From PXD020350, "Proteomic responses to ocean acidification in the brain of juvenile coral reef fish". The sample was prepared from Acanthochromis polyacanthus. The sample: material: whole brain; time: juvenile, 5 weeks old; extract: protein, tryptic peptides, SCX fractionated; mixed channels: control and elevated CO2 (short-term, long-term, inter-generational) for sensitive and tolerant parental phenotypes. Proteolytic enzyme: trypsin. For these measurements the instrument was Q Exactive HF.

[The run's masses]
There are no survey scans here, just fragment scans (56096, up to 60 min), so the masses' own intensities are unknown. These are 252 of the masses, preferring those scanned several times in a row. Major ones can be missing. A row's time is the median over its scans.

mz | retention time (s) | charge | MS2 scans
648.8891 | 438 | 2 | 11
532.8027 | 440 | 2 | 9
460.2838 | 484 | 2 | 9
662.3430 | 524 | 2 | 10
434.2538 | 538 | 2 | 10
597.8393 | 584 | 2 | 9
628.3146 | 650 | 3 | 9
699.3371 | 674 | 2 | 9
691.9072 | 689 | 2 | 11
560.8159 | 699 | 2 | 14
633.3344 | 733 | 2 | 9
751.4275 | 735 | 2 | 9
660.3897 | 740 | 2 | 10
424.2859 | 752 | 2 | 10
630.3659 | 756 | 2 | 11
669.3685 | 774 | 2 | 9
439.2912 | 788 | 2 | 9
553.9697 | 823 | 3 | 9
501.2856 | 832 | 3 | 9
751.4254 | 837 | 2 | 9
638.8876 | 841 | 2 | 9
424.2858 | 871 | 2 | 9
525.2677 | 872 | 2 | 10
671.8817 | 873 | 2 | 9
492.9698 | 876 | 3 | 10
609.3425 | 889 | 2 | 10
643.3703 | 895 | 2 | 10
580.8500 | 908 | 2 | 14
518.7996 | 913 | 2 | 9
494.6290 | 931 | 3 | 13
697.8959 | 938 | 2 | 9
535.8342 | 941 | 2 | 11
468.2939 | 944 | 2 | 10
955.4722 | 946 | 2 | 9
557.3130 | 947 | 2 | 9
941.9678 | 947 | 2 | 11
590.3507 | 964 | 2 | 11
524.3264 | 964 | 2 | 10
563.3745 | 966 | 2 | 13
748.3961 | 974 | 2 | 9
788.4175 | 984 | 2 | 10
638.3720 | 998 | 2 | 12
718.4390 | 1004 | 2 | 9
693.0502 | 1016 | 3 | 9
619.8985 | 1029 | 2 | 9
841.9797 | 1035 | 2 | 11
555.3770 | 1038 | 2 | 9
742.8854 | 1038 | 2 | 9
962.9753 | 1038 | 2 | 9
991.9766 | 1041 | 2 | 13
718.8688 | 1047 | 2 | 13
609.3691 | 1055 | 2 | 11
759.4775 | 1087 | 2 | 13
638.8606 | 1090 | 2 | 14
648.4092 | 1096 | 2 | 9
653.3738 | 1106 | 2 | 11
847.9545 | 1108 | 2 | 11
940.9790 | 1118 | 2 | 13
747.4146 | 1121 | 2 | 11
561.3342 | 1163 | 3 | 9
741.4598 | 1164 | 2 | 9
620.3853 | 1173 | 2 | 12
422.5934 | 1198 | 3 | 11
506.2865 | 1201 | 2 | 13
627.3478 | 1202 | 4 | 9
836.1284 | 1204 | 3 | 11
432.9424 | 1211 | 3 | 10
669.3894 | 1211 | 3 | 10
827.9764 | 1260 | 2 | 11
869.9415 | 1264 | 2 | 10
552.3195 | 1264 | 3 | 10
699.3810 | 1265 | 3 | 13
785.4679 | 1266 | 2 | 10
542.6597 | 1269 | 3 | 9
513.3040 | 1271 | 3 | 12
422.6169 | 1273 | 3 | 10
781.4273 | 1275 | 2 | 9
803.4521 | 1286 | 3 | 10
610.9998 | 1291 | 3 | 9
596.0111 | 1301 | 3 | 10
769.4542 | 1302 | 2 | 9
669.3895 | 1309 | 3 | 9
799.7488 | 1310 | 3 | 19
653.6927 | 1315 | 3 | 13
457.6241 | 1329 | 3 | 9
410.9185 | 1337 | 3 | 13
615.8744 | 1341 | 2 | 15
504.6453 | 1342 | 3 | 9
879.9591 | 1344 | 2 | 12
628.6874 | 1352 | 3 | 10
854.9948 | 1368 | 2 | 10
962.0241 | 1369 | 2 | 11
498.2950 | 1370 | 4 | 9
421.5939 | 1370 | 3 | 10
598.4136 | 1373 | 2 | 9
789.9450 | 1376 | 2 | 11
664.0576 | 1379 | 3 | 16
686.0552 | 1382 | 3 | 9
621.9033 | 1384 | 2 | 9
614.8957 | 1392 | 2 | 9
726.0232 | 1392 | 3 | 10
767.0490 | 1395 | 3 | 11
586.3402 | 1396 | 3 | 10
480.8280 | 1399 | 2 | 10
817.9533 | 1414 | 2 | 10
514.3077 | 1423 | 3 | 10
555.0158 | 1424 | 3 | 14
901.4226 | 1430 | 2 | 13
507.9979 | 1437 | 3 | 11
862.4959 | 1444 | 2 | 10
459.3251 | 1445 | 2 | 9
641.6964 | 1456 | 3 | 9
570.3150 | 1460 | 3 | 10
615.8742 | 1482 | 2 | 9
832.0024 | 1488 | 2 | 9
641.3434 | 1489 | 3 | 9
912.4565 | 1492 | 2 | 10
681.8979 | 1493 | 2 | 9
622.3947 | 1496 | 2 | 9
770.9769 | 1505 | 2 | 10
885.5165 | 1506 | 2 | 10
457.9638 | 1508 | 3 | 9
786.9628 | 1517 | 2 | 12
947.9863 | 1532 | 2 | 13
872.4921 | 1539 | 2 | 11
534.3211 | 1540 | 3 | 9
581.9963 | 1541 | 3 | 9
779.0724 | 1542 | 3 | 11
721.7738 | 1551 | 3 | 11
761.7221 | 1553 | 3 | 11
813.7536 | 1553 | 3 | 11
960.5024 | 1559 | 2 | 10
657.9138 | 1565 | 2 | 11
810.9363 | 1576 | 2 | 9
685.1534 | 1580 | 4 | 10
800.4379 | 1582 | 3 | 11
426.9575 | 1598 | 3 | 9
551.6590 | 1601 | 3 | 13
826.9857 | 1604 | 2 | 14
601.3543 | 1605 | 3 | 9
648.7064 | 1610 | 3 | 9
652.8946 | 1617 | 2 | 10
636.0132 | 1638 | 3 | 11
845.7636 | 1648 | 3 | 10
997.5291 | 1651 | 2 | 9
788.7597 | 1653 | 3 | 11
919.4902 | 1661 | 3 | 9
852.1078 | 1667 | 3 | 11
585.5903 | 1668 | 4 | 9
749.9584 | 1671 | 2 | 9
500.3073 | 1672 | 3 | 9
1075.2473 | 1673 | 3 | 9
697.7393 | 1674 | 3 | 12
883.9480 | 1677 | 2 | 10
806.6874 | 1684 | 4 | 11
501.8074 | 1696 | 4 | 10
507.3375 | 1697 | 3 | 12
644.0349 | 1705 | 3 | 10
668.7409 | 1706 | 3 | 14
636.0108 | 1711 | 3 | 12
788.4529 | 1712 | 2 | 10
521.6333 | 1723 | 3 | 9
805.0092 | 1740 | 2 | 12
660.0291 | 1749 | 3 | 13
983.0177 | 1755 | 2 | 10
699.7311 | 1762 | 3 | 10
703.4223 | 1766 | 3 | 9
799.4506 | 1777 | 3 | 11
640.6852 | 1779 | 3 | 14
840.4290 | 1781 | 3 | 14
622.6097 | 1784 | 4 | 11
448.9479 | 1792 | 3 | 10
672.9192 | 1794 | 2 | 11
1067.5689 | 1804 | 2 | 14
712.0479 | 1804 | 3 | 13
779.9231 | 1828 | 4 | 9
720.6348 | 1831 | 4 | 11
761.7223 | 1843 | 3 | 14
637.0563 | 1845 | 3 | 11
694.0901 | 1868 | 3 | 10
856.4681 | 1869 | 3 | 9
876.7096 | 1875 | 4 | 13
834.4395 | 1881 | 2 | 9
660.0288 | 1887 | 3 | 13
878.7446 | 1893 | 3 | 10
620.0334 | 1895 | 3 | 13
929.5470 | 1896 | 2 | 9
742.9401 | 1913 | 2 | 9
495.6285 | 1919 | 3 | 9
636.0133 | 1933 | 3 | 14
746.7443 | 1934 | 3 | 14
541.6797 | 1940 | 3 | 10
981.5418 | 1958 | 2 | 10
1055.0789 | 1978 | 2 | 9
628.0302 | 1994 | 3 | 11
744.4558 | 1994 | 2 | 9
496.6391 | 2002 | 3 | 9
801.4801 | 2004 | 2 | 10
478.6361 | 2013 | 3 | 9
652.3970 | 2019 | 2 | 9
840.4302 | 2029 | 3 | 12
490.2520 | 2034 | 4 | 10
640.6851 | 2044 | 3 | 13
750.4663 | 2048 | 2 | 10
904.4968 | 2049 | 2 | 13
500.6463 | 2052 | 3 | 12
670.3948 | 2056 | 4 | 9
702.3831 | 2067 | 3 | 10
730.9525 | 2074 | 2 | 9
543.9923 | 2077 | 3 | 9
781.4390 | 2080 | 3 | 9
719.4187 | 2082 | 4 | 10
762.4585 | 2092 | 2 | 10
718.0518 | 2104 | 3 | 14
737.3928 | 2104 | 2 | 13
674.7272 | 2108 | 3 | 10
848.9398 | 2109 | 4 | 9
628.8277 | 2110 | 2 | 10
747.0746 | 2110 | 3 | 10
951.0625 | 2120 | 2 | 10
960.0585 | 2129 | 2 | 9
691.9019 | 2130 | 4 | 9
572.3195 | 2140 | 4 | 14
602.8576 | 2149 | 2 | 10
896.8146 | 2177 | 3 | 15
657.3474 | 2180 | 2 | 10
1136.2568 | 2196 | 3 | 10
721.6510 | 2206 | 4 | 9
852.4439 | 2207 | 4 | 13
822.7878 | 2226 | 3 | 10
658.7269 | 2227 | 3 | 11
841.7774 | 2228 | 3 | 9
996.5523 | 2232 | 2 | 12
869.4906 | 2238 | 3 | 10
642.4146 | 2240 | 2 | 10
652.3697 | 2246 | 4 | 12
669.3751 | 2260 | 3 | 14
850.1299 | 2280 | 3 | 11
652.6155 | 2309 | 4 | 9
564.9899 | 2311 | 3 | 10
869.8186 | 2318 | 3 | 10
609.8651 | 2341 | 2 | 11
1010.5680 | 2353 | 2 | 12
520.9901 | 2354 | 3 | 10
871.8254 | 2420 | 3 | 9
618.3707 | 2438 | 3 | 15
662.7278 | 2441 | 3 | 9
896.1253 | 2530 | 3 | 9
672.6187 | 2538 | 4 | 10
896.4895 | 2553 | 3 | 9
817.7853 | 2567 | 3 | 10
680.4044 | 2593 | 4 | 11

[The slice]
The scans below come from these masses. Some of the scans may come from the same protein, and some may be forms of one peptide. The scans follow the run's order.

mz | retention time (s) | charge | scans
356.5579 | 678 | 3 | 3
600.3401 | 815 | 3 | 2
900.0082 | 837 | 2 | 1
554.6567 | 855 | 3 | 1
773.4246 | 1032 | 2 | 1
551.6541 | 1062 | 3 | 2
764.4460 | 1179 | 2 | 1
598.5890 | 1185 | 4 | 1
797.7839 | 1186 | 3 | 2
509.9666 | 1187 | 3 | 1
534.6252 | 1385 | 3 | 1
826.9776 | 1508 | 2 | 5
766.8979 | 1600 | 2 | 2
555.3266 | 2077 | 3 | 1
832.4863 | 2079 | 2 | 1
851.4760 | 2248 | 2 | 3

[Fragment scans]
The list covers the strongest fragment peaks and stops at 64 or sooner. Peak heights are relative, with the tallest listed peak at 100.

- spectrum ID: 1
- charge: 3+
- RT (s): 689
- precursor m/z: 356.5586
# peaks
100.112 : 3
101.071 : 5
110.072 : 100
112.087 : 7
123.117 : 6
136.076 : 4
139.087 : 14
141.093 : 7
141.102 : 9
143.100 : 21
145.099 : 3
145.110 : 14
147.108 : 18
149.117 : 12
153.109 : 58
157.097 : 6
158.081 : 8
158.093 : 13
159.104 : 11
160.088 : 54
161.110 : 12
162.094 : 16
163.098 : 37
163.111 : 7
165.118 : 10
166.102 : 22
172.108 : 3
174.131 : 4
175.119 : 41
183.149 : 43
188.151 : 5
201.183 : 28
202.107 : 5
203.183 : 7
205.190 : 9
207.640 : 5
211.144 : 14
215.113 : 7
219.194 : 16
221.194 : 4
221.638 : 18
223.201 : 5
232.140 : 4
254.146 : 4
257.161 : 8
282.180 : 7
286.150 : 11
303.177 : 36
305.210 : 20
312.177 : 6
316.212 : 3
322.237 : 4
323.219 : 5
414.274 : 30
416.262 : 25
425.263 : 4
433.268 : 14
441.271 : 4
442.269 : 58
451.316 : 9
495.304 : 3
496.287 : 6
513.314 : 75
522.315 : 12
Candidate peptides:
* [iTRAQ8plex]-HIPIAGR - high
From: Actin-related protein 3 (A0A3Q1F841)
Assigned peaks:
m/z 175.119: y1 +R
m/z 232.140: y2 +G
m/z 303.177: y3 +A
m/z 416.262: y4 +I
m/z 513.314: y5 +P
m/z 257.161: y5++
m/z 442.269: b1 +[iTRAQ8plex]-H
m/z 221.638: b1++
m/z 158.093: y1-NH3
m/z 215.113: y2-NH3
m/z 286.150: y3-NH3
m/z 496.287: y5-NH3
m/z 414.274: a1
m/z 183.149: internal IP-CO
m/z 211.144: internal IP
m/z 282.180: internal PIA
m/z 110.072: H immonium
m/z 112.087: R-NH3 immonium
m/z 305.210: intact tag

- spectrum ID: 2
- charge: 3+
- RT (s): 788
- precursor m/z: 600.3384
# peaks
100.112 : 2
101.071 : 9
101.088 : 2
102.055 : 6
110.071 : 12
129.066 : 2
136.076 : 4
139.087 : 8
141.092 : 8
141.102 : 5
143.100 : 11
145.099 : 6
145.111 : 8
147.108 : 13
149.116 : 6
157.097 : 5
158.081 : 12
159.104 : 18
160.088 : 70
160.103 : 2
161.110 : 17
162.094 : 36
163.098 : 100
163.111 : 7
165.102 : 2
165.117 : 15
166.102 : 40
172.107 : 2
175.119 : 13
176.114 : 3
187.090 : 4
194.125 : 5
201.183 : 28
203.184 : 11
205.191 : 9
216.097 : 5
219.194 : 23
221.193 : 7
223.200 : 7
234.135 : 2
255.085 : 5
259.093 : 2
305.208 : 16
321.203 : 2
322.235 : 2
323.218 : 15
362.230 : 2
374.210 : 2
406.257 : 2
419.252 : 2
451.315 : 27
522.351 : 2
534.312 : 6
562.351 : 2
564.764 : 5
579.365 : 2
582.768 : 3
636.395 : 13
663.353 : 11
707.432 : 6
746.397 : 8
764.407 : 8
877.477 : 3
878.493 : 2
Candidate peptides:
* [iTRAQ8plex]-TQETLSQAGQK[iTRAQ8plex] - fairly high
From: Tpd52 like 2b (A0A3Q1EGV3)
Assigned peaks:
m/z 451.315: y1 +K[iTRAQ8plex]
m/z 579.365: y2 +Q
m/z 636.395: y3 +G
m/z 707.432: y4 +A
m/z 406.257: b1 +[iTRAQ8plex]-T
m/z 534.312: b2 +Q
m/z 663.353: b3 +E
m/z 764.407: b4 +T
m/z 877.477: b5 +L
m/z 562.351: y2-NH3
m/z 746.397: b4-H2O
m/z 101.071: Q immonium
m/z 102.055: E immonium
m/z 305.208: intact tag

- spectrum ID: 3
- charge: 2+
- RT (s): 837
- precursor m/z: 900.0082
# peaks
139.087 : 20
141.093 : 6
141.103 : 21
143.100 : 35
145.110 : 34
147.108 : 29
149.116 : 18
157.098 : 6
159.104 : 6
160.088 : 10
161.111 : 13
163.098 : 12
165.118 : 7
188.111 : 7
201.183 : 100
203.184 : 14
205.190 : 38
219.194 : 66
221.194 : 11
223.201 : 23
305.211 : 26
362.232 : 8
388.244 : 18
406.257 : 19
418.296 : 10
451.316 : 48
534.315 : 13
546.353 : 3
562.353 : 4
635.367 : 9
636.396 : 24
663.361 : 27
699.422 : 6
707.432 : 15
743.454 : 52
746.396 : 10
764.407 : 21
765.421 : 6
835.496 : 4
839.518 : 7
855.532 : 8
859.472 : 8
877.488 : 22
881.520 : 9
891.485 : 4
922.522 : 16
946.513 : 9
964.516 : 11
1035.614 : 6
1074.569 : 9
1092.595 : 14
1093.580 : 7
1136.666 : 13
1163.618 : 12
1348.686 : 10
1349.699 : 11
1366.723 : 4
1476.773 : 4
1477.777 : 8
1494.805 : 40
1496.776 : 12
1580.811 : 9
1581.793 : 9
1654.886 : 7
The same neutral mass as scan 2, at another charge. Recurring here: that scan's b1, b2, b3, b4, b5, y1, y3 and y4.
Candidate peptides:
* [iTRAQ8plex]-TQETLSQAGQK[iTRAQ8plex] - high
From: Tpd52 like 2b (A0A3Q1EGV3)
Assigned peaks:
m/z 451.316: y1 +K[iTRAQ8plex]
m/z 636.396: y3 +GQ
m/z 707.432: y4 +A
m/z 835.496: y5 +Q
m/z 922.522: y6 +S
m/z 1035.614: y7 +L
m/z 1136.666: y8 +T
m/z 406.257: b1 +[iTRAQ8plex]-T
m/z 534.315: b2 +Q
m/z 663.361: b3 +E
m/z 764.407: b4 +T
m/z 877.488: b5 +L
m/z 964.516: b6 +S
m/z 1092.595: b7 +Q
m/z 1163.618: b8 +A
m/z 1348.686: b10 +GQ
m/z 562.353: y2-NH3
m/z 746.396: b4-H2O
m/z 859.472: b5-H2O
m/z 946.513: b6-H2O
m/z 1074.569: b7-H2O
m/z 635.367: a3
m/z 891.485: parent-NH3++
m/z 305.211: intact tag
m/z 1349.699: b10 isotope

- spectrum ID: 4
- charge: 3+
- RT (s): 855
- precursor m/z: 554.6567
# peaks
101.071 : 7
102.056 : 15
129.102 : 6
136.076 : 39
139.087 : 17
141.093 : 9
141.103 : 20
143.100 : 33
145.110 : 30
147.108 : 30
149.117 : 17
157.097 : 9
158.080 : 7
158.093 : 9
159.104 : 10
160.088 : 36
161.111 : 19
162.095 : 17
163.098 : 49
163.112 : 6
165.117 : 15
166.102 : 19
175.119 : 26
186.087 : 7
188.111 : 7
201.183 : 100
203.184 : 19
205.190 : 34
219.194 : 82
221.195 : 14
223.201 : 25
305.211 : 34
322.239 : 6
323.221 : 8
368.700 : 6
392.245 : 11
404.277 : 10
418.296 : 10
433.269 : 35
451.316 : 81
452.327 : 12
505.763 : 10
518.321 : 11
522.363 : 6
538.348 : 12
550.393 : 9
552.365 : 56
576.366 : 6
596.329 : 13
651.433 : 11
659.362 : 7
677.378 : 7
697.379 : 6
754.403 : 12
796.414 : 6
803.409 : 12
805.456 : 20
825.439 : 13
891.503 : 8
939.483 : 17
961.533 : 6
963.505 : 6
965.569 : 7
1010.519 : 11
Candidate peptides:
* [iTRAQ8plex]-QYTGANAVTK[iTRAQ8plex] selected as M+1 - high
From: Actin-related protein 3 (A0A3Q1F841)
Assigned peaks:
m/z 451.316: y1 +K[iTRAQ8plex]
m/z 552.365: y2 +T
m/z 651.433: y3 +V
m/z 433.269: b1 +[iTRAQ8plex]-Q
m/z 596.329: b2 +Y
m/z 697.379: b3 +T
m/z 754.403: b4 +G
m/z 825.439: b5 +A
m/z 939.483: b6 +N
m/z 1010.519: b7 +A
m/z 101.071: Q immonium
m/z 136.076: Y immonium
m/z 305.211: intact tag

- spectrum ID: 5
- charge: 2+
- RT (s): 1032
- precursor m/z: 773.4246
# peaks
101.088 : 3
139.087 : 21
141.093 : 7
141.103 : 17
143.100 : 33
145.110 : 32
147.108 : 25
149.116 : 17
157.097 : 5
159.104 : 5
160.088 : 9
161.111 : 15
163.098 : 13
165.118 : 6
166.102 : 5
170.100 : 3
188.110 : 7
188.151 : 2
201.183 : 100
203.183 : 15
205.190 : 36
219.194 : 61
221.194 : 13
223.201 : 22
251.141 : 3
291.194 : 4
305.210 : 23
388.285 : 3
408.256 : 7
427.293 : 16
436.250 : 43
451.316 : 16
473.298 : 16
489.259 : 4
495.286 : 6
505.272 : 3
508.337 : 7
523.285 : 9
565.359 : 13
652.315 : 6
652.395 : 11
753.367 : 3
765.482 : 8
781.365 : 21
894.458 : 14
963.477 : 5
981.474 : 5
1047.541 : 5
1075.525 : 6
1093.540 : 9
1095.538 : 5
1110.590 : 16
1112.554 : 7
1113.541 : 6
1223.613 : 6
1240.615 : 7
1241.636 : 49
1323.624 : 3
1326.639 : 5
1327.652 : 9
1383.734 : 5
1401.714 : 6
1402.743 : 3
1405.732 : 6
Candidate peptides:
* [iTRAQ8plex]-MSEELSGGK[iTRAQ8plex] - high
From: a variant or close relative of Actin-related protein 3 (A0A3Q1F841)
Assigned peaks:
m/z 451.316: y1 +K[iTRAQ8plex]
m/z 508.337: y2 +G
m/z 565.359: y3 +G
m/z 652.395: y4 +S
m/z 765.482: y5 +L
m/z 1110.590: y8 +SEE
m/z 436.250: b1 +[iTRAQ8plex]-M
m/z 523.285: b2 +S
m/z 781.365: b4 +EE
m/z 894.458: b5 +L
m/z 981.474: b6 +S
m/z 1095.538: b8 +GG
m/z 505.272: b2-H2O
m/z 963.477: b6-H2O
m/z 408.256: a1
m/z 495.286: a2
m/z 305.210: intact tag

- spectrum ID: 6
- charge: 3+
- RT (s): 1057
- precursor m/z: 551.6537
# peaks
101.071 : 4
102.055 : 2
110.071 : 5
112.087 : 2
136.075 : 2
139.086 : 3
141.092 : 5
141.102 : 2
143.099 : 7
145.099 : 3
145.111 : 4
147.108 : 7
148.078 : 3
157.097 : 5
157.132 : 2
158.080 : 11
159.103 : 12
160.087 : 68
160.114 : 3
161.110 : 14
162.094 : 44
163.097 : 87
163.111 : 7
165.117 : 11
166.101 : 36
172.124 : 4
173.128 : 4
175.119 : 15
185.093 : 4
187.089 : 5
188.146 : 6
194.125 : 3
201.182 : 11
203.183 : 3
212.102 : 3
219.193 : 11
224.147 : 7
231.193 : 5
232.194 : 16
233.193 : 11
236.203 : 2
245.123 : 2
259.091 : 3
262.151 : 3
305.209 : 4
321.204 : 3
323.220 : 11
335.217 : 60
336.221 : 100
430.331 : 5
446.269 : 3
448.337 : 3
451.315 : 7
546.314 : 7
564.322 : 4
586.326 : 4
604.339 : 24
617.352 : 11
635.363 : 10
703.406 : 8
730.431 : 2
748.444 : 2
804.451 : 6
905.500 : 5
Candidate peptides:
* [iTRAQ8plex]-TSAALTTVGTAISR - fairly high
From: Tpd52 like 2b (A0A3Q1EGV3)
Assigned peaks:
m/z 175.119: y1 +R
m/z 262.151: y2 +S
m/z 446.269: y4 +AI
m/z 604.339: y6 +GT
m/z 703.406: y7 +V
m/z 804.451: y8 +T
m/z 905.500: y9 +T
m/z 564.322: b3 +[iTRAQ8plex]-TSA
m/z 635.363: b4 +A
m/z 748.444: b5 +L
m/z 245.123: y2-NH3
m/z 586.326: y6-H2O
m/z 546.314: b3-H2O
m/z 617.352: b4-H2O
m/z 730.431: b5-H2O
m/z 112.087: R-NH3 immonium
m/z 305.209: intact tag

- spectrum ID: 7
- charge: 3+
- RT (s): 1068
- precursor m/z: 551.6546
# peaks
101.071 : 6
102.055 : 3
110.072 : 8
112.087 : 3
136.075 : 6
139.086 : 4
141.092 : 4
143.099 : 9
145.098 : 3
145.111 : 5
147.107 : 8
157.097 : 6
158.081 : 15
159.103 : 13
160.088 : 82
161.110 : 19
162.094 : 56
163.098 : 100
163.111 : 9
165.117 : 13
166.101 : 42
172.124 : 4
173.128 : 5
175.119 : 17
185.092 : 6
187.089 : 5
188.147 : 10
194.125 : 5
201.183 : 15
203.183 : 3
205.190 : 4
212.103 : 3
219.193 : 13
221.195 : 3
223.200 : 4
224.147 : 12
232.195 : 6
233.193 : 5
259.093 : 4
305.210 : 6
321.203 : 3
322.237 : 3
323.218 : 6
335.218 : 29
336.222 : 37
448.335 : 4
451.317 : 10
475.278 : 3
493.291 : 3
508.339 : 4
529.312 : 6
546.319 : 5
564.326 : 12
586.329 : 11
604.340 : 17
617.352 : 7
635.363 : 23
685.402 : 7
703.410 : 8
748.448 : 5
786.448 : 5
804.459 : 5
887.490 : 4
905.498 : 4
The same precursor as scan 6 and at about the same time. Shared peaks include scan 6's b3, b4, b5, y1, y6, y7, y8 and y9.
Candidate peptides:
* [iTRAQ8plex]-TSAALTTVGTAISR - high
From: Tpd52 like 2b (A0A3Q1EGV3)
Assigned peaks:
m/z 175.119: y1 +R
m/z 604.340: y6
m/z 703.410: y7 +V
m/z 804.459: y8 +T
m/z 905.498: y9 +T
m/z 493.291: b2 +[iTRAQ8plex]-TS
m/z 564.326: b3 +A
m/z 635.363: b4 +A
m/z 748.448: b5 +L
m/z 529.312: y5-H2O
m/z 586.329: y6-H2O
m/z 685.402: y7-H2O
m/z 786.448: y8-H2O
m/z 887.490: y9-H2O
m/z 475.278: b2-H2O
m/z 546.319: b3-H2O
m/z 617.352: b4-H2O
m/z 112.087: R-NH3 immonium
m/z 305.210: intact tag

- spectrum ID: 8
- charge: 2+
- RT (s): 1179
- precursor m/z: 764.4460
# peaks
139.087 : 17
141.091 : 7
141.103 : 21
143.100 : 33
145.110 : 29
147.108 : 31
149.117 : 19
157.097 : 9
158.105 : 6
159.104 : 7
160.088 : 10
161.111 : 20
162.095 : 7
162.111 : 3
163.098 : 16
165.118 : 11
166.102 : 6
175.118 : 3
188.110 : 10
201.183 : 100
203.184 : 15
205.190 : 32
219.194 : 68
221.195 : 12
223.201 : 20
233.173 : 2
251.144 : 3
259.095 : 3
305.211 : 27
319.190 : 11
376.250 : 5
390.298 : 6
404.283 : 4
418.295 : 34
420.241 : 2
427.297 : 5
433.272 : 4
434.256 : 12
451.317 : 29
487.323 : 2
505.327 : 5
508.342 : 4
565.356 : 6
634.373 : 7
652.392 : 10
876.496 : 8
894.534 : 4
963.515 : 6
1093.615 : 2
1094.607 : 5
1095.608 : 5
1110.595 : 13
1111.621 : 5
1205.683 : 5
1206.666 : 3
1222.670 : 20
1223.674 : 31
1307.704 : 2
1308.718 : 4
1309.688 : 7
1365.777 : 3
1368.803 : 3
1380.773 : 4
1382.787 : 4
Candidate peptides:
* [iTRAQ8plex]-ISEELSGGK[iTRAQ8plex] - high
From: Actin-related protein 3 (A0A3Q1F841)
Assigned peaks:
m/z 451.317: y1 +K[iTRAQ8plex]
m/z 508.342: y2 +G
m/z 565.356: y3 +G
m/z 652.392: y4 +S
m/z 1110.595: y8
m/z 418.295: b1 +[iTRAQ8plex]-I
m/z 505.327: b2 +S
m/z 634.373: b3 +E
m/z 876.496: b5 +EL
m/z 963.515: b6 +S
m/z 487.323: b2-H2O
m/z 390.298: a1
m/z 305.211: intact tag

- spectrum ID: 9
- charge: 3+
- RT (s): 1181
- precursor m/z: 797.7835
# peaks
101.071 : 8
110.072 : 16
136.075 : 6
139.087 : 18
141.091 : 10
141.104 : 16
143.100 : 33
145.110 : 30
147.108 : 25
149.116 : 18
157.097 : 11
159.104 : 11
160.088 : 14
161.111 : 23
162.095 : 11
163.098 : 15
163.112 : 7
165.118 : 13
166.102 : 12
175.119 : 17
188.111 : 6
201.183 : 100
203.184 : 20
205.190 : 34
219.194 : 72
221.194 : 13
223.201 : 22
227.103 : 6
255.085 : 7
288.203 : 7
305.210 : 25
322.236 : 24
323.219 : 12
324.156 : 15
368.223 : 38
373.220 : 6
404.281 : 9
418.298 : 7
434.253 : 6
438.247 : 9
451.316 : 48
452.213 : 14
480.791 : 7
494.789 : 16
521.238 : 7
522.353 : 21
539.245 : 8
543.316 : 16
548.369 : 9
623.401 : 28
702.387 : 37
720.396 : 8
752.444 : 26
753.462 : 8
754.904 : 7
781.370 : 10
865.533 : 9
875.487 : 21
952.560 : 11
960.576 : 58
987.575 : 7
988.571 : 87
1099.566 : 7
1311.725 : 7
Candidate peptides:
* [iTRAQ8plex]-EREVGIPPEQSLETAK[iTRAQ8plex] - high
From: Actin-related protein 3 (A0A3Q1F841)
Assigned peaks:
m/z 451.316: y1 +K[iTRAQ8plex]
m/z 522.353: y2 +A
m/z 623.401: y3 +T
m/z 752.444: y4 +E
m/z 865.533: y5 +L
m/z 952.560: y6 +S
m/z 702.387: y10++
m/z 434.253: b1 +[iTRAQ8plex]-E
m/z 875.487: b5
m/z 438.247: b5++
m/z 988.571: b6 +I
m/z 494.789: b6++
m/z 543.316: b7++ +P
m/z 1311.725: b9 +PE
m/z 720.396: b10++ +Q
m/z 754.904: b11-H2O++
m/z 960.576: a6
m/z 324.156: internal PPE
m/z 452.213: internal PPEQ
m/z 539.245: internal PPEQS
m/z 101.071: Q immonium
m/z 305.210: intact tag

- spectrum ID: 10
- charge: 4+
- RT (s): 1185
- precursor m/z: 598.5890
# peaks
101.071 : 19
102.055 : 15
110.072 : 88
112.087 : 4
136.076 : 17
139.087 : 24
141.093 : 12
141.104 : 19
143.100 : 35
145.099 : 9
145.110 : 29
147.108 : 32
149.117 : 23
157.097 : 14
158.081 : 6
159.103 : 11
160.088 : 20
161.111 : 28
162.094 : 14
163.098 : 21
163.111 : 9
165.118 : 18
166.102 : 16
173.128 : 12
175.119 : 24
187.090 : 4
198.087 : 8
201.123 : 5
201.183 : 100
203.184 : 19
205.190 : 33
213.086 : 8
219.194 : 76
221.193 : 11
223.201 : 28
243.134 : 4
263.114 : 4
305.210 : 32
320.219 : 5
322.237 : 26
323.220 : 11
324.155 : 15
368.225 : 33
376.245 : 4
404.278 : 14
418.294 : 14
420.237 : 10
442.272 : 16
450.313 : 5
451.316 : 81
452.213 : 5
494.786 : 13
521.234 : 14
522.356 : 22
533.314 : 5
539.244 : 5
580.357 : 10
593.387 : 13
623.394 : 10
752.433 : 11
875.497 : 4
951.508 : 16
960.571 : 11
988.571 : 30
The same neutral mass as scan 9, in a different charge state and at about the same time. Shared peaks include that scan's b5, b6, b6++, y1, y2, y3 and y4.
Candidate peptides:
* [iTRAQ8plex]-EREVGIPPEQSLETAK[iTRAQ8plex] - fairly high
From: Actin-related protein 3 (A0A3Q1F841)
Assigned peaks:
m/z 451.316: y1 +K[iTRAQ8plex]
m/z 522.356: y2 +A
m/z 623.394: y3 +T
m/z 752.433: y4 +E
m/z 875.497: b5
m/z 988.571: b6 +I
m/z 494.786: b6++
m/z 960.571: a6
m/z 101.071: Q immonium
m/z 102.055: E immonium
m/z 112.087: R-NH3 immonium
m/z 305.210: intact tag

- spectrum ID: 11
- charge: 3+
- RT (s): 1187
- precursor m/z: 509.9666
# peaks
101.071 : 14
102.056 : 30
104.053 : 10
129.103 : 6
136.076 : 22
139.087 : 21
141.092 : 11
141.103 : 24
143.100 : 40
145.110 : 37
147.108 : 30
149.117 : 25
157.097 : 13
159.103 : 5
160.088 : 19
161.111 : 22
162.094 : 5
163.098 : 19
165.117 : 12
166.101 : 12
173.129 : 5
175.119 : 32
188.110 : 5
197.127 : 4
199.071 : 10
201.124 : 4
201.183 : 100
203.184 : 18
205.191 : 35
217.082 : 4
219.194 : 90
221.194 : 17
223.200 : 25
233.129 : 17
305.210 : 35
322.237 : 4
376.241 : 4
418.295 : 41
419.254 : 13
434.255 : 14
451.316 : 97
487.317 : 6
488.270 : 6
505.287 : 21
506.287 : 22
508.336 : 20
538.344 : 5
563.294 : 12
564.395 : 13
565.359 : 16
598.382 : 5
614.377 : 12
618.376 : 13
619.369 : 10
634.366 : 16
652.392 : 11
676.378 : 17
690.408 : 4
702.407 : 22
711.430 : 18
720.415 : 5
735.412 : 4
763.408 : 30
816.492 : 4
The same neutral mass as scan 8, in a different charge state and at about the same time. Recurring here: scan 8's b1, b3, y1, y2, y3 and y4.
Candidate peptides:
* [iTRAQ8plex]-ISEELSGGK[iTRAQ8plex] - high
From: Actin-related protein 3 (A0A3Q1F841)
Assigned peaks:
m/z 451.316: y1 +K[iTRAQ8plex]
m/z 508.336: y2 +G
m/z 565.359: y3 +G
m/z 652.392: y4 +S
m/z 418.295: b1 +[iTRAQ8plex]-I
m/z 634.366: b3 +SE
m/z 763.408: b4 +E
m/z 487.317: b2-H2O
m/z 735.412: a4
m/z 102.056: E immonium
m/z 305.210: intact tag

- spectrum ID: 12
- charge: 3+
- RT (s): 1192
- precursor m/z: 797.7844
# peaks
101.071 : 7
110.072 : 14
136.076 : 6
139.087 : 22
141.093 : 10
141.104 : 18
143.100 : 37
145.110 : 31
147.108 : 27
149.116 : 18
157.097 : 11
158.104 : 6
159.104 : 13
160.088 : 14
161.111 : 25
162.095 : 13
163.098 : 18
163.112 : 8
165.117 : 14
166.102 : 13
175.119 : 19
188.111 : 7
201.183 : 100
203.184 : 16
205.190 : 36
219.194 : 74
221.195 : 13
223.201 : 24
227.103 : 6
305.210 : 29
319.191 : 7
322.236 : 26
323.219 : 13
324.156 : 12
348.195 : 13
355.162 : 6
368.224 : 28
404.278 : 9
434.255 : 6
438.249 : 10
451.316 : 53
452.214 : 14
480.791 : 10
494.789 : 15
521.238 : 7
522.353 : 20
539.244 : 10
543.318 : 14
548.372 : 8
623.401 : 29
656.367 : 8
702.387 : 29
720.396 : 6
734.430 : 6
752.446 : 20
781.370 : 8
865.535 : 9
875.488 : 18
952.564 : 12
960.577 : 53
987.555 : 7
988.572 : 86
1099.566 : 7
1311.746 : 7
Same precursor as scan 9 and at about the same time. Recurring here: scan 9's b10++, y1, y2, y3, y4, y5, y6 and y10++.
Candidate peptides:
* [iTRAQ8plex]-EREVGIPPEQSLETAK[iTRAQ8plex] - high
From: Actin-related protein 3 (A0A3Q1F841)
Assigned peaks:
m/z 451.316: y1 +K[iTRAQ8plex]
m/z 522.353: y2 +A
m/z 623.401: y3 +T
m/z 752.446: y4 +E
m/z 865.535: y5 +L
m/z 952.564: y6 +S
m/z 702.387: y10++
m/z 434.255: b1 +[iTRAQ8plex]-E
m/z 875.488: b5
m/z 438.249: b5++
m/z 988.572: b6 +I
m/z 494.789: b6++
m/z 543.318: b7++ +P
m/z 656.367: b9++ +PE
m/z 720.396: b10++ +Q
m/z 734.430: y4-H2O
m/z 960.577: a6
m/z 324.156: internal PPE
m/z 355.162: internal PEQ
m/z 452.214: internal PPEQ
m/z 539.244: internal PPEQS
m/z 101.071: Q immonium
m/z 305.210: intact tag

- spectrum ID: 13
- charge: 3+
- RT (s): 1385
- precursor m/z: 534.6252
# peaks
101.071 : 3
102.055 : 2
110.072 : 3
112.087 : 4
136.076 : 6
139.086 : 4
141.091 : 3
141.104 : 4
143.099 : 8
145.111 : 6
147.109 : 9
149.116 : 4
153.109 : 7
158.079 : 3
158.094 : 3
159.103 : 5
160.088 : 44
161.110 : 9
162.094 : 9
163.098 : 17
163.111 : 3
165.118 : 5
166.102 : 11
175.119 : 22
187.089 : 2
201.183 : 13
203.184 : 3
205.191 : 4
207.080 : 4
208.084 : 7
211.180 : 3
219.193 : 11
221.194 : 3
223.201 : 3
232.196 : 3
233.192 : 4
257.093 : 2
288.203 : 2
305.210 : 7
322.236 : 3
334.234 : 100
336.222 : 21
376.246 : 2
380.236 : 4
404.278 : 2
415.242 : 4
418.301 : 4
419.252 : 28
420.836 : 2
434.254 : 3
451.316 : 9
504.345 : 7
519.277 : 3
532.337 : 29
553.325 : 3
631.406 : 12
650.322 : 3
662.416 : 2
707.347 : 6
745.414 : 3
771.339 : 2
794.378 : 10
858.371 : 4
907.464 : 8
Candidate peptides:
* [iTRAQ8plex]-NIVLSGGSTM[Oxidation]FR - high
From: Actin-related protein 3 (A0A3Q1F841)
Assigned peaks:
m/z 175.119: y1 +R
m/z 771.339: y7
m/z 858.371: y8 +S
m/z 419.252: b1 +[iTRAQ8plex]-N
m/z 532.337: b2 +I
m/z 631.406: b3 +V
m/z 158.094: y1-NH3
m/z 650.322: y6-CH4SO
m/z 707.347: y7-CH4SO
m/z 794.378: y8-CH4SO
m/z 504.345: a2
m/z 112.087: R-NH3 immonium
m/z 305.210: intact tag

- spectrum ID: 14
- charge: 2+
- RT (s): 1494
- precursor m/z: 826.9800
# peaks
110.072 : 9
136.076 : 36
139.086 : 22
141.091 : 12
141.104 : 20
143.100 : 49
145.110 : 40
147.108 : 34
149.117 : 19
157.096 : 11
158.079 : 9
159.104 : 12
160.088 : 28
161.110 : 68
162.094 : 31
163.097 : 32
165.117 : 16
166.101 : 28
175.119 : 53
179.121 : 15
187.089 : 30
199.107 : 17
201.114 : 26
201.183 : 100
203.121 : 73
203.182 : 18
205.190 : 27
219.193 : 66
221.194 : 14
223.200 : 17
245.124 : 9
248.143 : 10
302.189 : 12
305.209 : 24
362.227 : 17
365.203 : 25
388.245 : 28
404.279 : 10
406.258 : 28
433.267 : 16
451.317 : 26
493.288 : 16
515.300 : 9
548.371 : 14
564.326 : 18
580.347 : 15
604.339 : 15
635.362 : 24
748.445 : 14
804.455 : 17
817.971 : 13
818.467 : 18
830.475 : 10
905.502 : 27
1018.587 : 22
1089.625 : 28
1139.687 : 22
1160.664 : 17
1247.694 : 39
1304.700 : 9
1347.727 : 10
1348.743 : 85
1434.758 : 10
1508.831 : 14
Same neutral mass as scan 7, at another charge, but 7 min later. Recurring here: that scan's b2, b3, b4, b5, y1, y6, y8 and y9.
Candidate peptides:
* [iTRAQ8plex]-TSAALTTVGTAISR - high
From: Tpd52 like 2b (A0A3Q1EGV3)
Assigned peaks:
m/z 175.119: y1 +R
m/z 604.339: y6
m/z 804.455: y8 +TV
m/z 905.502: y9 +T
m/z 1018.587: y10 +L
m/z 1089.625: y11 +A
m/z 1160.664: y12 +A
m/z 1247.694: y13 +S
m/z 406.258: b1 +[iTRAQ8plex]-T
m/z 493.288: b2 +S
m/z 564.326: b3 +A
m/z 635.362: b4 +A
m/z 748.445: b5 +L
m/z 245.124: y2-NH3
m/z 817.971: parent-H2O++
m/z 818.467: parent-NH3++
m/z 305.209: intact tag

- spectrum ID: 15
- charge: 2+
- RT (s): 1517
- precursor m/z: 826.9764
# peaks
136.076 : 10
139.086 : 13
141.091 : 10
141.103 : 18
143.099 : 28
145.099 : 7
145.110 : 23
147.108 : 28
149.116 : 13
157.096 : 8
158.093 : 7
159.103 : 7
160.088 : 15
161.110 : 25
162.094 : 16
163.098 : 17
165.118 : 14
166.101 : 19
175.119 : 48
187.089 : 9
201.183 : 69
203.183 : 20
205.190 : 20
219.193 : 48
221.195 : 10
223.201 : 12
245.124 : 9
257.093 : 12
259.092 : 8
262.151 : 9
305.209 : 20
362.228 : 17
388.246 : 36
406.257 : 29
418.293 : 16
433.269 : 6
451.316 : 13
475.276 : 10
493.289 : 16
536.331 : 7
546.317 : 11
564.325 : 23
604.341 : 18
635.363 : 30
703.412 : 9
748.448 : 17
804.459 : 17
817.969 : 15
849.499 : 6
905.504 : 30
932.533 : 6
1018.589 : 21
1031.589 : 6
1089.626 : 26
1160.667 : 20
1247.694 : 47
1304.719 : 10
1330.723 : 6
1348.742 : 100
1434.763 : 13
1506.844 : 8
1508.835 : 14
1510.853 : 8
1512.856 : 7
The same neutral mass as scan 6, in a different charge state, but 8 min later. The peaks in common include that scan's b4, b5, y1, y2, y6, y7, y8 and y9.
Candidate peptides:
* [iTRAQ8plex]-TSAALTTVGTAISR - high
From: Tpd52 like 2b (A0A3Q1EGV3)
Assigned peaks:
m/z 175.119: y1 +R
m/z 262.151: y2 +S
m/z 604.341: y6
m/z 703.412: y7 +V
m/z 804.459: y8 +T
m/z 905.504: y9 +T
m/z 1018.589: y10 +L
m/z 1089.626: y11 +A
m/z 1160.667: y12 +A
m/z 1247.694: y13 +S
m/z 406.257: b1 +[iTRAQ8plex]-T
m/z 493.289: b2 +S
m/z 564.325: b3 +A
m/z 635.363: b4 +A
m/z 748.448: b5 +L
m/z 849.499: b6 +T
m/z 158.093: y1-NH3
m/z 245.124: y2-NH3
m/z 475.276: b2-H2O
m/z 546.317: b3-H2O
m/z 932.533: b7-H2O
m/z 1031.589: b8-H2O
m/z 536.331: a3
m/z 817.969: parent-H2O++

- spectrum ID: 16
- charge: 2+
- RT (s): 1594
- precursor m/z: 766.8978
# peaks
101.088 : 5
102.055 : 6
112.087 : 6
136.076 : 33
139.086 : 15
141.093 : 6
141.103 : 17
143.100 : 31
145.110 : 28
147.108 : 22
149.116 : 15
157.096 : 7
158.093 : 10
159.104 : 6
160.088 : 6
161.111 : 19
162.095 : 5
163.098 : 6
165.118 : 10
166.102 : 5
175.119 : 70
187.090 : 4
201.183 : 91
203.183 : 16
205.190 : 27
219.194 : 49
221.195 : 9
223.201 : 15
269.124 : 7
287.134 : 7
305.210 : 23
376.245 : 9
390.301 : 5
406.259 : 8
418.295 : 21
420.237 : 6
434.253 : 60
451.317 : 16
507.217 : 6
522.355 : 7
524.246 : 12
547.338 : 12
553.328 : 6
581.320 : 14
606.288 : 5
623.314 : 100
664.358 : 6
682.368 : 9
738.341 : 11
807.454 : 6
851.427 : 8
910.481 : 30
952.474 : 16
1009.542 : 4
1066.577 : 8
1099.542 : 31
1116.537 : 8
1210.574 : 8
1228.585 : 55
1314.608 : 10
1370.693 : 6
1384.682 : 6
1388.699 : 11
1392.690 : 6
Candidate peptides:
* [iTRAQ8plex]-EFTIDVGYER - high
From: Actin-related protein 3 (A0A3Q1F841)
Assigned peaks:
m/z 175.119: y1 +R
m/z 524.246: y4 +GYE
m/z 623.314: y5 +V
m/z 738.341: y6 +D
m/z 851.427: y7 +I
m/z 952.474: y8 +T
m/z 1099.542: y9 +F
m/z 434.253: b1 +[iTRAQ8plex]-E
m/z 581.320: b2 +F
m/z 682.368: b3 +T
m/z 910.481: b5 +ID
m/z 1009.542: b6 +V
m/z 1066.577: b7 +G
m/z 158.093: y1-NH3
m/z 287.134: y2-NH3
m/z 507.217: y4-NH3
m/z 606.288: y5-NH3
m/z 664.358: b3-H2O
m/z 406.259: a1
m/z 553.328: a2
m/z 157.096: internal VG
m/z 102.055: E immonium
m/z 112.087: R-NH3 immonium
m/z 136.076: Y immonium
m/z 305.210: intact tag

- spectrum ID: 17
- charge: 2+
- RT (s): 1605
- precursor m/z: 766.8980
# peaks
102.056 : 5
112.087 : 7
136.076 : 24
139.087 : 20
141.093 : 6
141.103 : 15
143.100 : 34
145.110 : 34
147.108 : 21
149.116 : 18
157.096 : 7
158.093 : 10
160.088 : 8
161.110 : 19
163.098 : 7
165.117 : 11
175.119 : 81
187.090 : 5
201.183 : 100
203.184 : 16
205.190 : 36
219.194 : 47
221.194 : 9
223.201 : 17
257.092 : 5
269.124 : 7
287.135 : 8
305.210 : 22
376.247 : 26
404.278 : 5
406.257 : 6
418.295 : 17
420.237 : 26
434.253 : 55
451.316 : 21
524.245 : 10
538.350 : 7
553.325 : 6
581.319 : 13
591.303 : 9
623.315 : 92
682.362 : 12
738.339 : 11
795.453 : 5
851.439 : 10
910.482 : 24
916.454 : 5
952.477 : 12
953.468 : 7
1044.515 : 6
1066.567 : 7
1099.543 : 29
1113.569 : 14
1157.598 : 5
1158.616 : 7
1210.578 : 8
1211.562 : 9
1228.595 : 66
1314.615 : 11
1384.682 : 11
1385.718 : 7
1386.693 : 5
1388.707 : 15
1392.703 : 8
The same precursor as scan 16 and at about the same time. Recurring here: that scan's b7, y1, y4, y5, y6, y7, y8 and y9.
Candidate peptides:
* [iTRAQ8plex]-EFTIDVGYER - high
From: Actin-related protein 3 (A0A3Q1F841)
Assigned peaks:
m/z 175.119: y1 +R
m/z 524.245: y4 +GYE
m/z 623.315: y5 +V
m/z 738.339: y6 +D
m/z 851.439: y7 +I
m/z 952.477: y8 +T
m/z 1099.543: y9 +F
m/z 434.253: b1 +[iTRAQ8plex]-E
m/z 581.319: b2 +F
m/z 682.362: b3 +T
m/z 795.453: b4 +I
m/z 910.482: b5 +D
m/z 1066.567: b7 +VG
m/z 158.093: y1-NH3
m/z 287.135: y2-NH3
m/z 406.257: a1
m/z 553.325: a2
m/z 102.056: E immonium
m/z 112.087: R-NH3 immonium
m/z 136.076: Y immonium
m/z 305.210: intact tag

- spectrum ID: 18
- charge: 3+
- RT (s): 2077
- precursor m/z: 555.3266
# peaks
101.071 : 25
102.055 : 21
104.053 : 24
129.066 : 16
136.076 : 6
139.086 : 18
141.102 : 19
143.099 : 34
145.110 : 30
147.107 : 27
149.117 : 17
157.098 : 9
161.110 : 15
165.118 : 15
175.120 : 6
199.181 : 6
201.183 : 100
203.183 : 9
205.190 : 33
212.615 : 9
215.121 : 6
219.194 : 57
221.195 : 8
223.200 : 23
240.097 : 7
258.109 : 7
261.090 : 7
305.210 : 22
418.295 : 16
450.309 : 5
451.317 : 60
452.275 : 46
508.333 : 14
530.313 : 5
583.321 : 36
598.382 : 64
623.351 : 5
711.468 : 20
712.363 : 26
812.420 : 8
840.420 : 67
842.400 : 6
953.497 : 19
Candidate peptides:
* [iTRAQ8plex]-FMEQIIFK[iTRAQ8plex] - high
From: Actin-related protein 3 (A0A3Q1F841)
Assigned peaks:
m/z 451.317: y1 +K[iTRAQ8plex]
m/z 598.382: y2 +F
m/z 711.468: y3 +I
m/z 452.275: b1 +[iTRAQ8plex]-F
m/z 583.321: b2 +M
m/z 712.363: b3 +E
m/z 840.420: b4 +Q
m/z 953.497: b5 +I
m/z 812.420: a4
m/z 101.071: Q immonium
m/z 102.055: E immonium
m/z 104.053: M immonium
m/z 305.210: intact tag

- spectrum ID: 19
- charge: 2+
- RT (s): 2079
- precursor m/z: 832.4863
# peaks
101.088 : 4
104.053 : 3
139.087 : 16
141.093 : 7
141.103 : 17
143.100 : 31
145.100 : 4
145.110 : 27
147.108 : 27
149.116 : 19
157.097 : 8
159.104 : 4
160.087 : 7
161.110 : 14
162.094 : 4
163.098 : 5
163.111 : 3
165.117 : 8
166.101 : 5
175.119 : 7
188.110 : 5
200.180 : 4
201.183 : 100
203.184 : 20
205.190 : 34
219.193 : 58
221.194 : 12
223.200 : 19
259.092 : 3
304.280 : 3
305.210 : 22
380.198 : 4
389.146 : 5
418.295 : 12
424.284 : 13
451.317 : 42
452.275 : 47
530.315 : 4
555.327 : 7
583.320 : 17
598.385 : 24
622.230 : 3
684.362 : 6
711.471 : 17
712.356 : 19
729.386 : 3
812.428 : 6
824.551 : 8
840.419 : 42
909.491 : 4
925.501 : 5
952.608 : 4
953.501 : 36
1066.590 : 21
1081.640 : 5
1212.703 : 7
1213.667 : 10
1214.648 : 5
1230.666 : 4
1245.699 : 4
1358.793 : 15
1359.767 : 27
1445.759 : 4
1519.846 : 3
The same neutral mass as scan 18, at another charge and at about the same time. Recurring here: scan 18's b1, b2, b3, b4, b5, y1, y2 and y3.
Candidate peptides:
* [iTRAQ8plex]-FMEQIIFK[iTRAQ8plex] - high
From: Actin-related protein 3 (A0A3Q1F841)
Assigned peaks:
m/z 451.317: y1 +K[iTRAQ8plex]
m/z 598.385: y2 +F
m/z 711.471: y3 +I
m/z 824.551: y4 +I
m/z 952.608: y5 +Q
m/z 1081.640: y6 +E
m/z 1212.703: y7 +M
m/z 452.275: b1 +[iTRAQ8plex]-F
m/z 583.320: b2 +M
m/z 712.356: b3 +E
m/z 840.419: b4 +Q
m/z 953.501: b5 +I
m/z 1066.590: b6 +I
m/z 1213.667: b7 +F
m/z 424.284: a1
m/z 555.327: a2
m/z 684.362: a3
m/z 812.428: a4
m/z 389.146: internal MEQ
m/z 104.053: M immonium
m/z 305.210: intact tag

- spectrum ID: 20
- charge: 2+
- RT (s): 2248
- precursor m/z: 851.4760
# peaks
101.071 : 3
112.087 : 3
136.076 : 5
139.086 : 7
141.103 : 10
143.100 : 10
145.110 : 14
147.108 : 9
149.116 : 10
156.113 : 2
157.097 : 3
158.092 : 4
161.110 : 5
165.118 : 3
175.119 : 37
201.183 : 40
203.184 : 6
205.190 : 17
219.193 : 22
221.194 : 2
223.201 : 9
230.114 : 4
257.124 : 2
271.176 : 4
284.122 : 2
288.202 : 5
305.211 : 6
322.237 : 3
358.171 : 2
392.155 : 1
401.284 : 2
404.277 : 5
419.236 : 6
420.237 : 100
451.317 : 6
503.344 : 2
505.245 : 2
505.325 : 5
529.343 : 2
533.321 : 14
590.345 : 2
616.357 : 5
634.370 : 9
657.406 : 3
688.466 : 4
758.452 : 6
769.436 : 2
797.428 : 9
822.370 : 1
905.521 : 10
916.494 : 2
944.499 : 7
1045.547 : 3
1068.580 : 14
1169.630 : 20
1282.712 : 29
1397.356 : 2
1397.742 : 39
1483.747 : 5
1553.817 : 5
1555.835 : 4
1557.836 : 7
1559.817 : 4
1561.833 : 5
Candidate peptides:
* [iTRAQ8plex]-DITYFTQQLLR - high
From: a variant or close relative of Actin-related protein 3 (A0A3Q1F841)
Assigned peaks:
m/z 175.119: y1 +R
m/z 288.202: y2 +L
m/z 401.284: y3 +L
m/z 529.343: y4 +Q
m/z 657.406: y5 +Q
m/z 758.452: y6 +T
m/z 905.521: y7 +F
m/z 1068.580: y8 +Y
m/z 1169.630: y9 +T
m/z 1282.712: y10 +I
m/z 420.237: b1 +[iTRAQ8plex]-D
m/z 533.321: b2 +I
m/z 634.370: b3 +T
m/z 797.428: b4 +Y
m/z 944.499: b5 +F
m/z 1045.547: b6 +T
m/z 158.092: y1-NH3
m/z 271.176: y2-NH3
m/z 616.357: b3-H2O
m/z 505.325: a2
m/z 769.436: a4
m/z 230.114: internal TQ
m/z 257.124: internal QQ
m/z 358.171: internal TQQ
m/z 101.071: Q immonium
m/z 112.087: R-NH3 immonium
m/z 136.076: Y immonium
m/z 305.211: intact tag

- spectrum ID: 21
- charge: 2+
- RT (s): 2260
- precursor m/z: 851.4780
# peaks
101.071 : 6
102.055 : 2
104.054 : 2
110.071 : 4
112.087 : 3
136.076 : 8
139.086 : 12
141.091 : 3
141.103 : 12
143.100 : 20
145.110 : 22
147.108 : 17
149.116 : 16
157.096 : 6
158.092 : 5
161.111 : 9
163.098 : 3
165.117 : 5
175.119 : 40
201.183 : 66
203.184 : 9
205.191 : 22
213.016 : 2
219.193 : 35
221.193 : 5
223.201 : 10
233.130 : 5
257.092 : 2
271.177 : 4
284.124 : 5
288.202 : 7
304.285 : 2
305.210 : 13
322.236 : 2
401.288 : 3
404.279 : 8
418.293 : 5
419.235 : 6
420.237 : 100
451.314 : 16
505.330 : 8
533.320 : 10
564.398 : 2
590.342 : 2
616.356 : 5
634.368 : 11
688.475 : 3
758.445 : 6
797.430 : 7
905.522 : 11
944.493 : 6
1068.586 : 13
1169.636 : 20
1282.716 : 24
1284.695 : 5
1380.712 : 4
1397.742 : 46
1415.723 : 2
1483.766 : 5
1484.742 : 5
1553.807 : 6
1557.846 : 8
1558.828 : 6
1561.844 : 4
Same precursor as scan 20 and at about the same time. Recurring here: scan 20's y1, y2, y3, y6, y7, y8, y9 and y10.
Candidate peptides:
* [iTRAQ8plex]-DITYFTQQLLR - high
From: a variant or close relative of Actin-related protein 3 (A0A3Q1F841)
Assigned peaks:
m/z 175.119: y1 +R
m/z 288.202: y2 +L
m/z 401.288: y3 +L
m/z 758.445: y6 +TQQ
m/z 905.522: y7 +F
m/z 1068.586: y8 +Y
m/z 1169.636: y9 +T
m/z 1282.716: y10 +I
m/z 420.237: b1 +[iTRAQ8plex]-D
m/z 533.320: b2 +I
m/z 634.368: b3 +T
m/z 797.430: b4 +Y
m/z 944.493: b5 +F
m/z 158.092: y1-NH3
m/z 271.177: y2-NH3
m/z 616.356: b3-H2O
m/z 1397.742: b9-NH3
m/z 505.330: a2
m/z 101.071: Q immonium
m/z 112.087: R-NH3 immonium
m/z 136.076: Y immonium
m/z 305.210: intact tag

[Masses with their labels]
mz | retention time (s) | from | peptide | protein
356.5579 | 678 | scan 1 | [iTRAQ8plex]-HIPIAGR | Actin-related protein 3 (A0A3Q1F841)
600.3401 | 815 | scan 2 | [iTRAQ8plex]-TQETLSQAGQK[iTRAQ8plex] | Tpd52 like 2b (A0A3Q1EGV3)
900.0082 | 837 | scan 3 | [iTRAQ8plex]-TQETLSQAGQK[iTRAQ8plex] | Tpd52 like 2b (A0A3Q1EGV3)
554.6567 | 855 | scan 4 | [iTRAQ8plex]-QYTGANAVTK[iTRAQ8plex] selected as M+1 | Actin-related protein 3 (A0A3Q1F841)
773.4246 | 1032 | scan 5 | [iTRAQ8plex]-MSEELSGGK[iTRAQ8plex] | a variant or close relative of Actin-related protein 3 (A0A3Q1F841)
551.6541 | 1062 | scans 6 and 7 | [iTRAQ8plex]-TSAALTTVGTAISR | Tpd52 like 2b (A0A3Q1EGV3)
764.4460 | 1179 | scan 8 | [iTRAQ8plex]-ISEELSGGK[iTRAQ8plex] | Actin-related protein 3 (A0A3Q1F841)
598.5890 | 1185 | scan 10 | [iTRAQ8plex]-EREVGIPPEQSLETAK[iTRAQ8plex] | Actin-related protein 3 (A0A3Q1F841)
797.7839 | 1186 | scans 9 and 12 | [iTRAQ8plex]-EREVGIPPEQSLETAK[iTRAQ8plex] | Actin-related protein 3 (A0A3Q1F841)
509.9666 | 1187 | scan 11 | [iTRAQ8plex]-ISEELSGGK[iTRAQ8plex] | Actin-related protein 3 (A0A3Q1F841)
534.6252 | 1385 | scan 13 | [iTRAQ8plex]-NIVLSGGSTM[Oxidation]FR | Actin-related protein 3 (A0A3Q1F841)
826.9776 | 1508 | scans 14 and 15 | [iTRAQ8plex]-TSAALTTVGTAISR | Tpd52 like 2b (A0A3Q1EGV3)
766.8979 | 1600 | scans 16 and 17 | [iTRAQ8plex]-EFTIDVGYER | Actin-related protein 3 (A0A3Q1F841)
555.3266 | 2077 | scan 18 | [iTRAQ8plex]-FMEQIIFK[iTRAQ8plex] | Actin-related protein 3 (A0A3Q1F841)
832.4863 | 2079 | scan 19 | [iTRAQ8plex]-FMEQIIFK[iTRAQ8plex] | Actin-related protein 3 (A0A3Q1F841)
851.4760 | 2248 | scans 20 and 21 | [iTRAQ8plex]-DITYFTQQLLR | a variant or close relative of Actin-related protein 3 (A0A3Q1F841)

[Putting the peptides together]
- Scans 1, 4, 5, 8, 9, 10, 11, 12, 13, 16, 17, 18, 19, 20 and 21: 9 peptides of Actin-related protein 3 (A0A3Q1F841) or of its close relatives.
- Scans 2, 3, 6, 7, 14 and 15: 2 peptides of Tpd52 like 2b (A0A3Q1EGV3). These scans cover residues 129-153 of its 227 residues.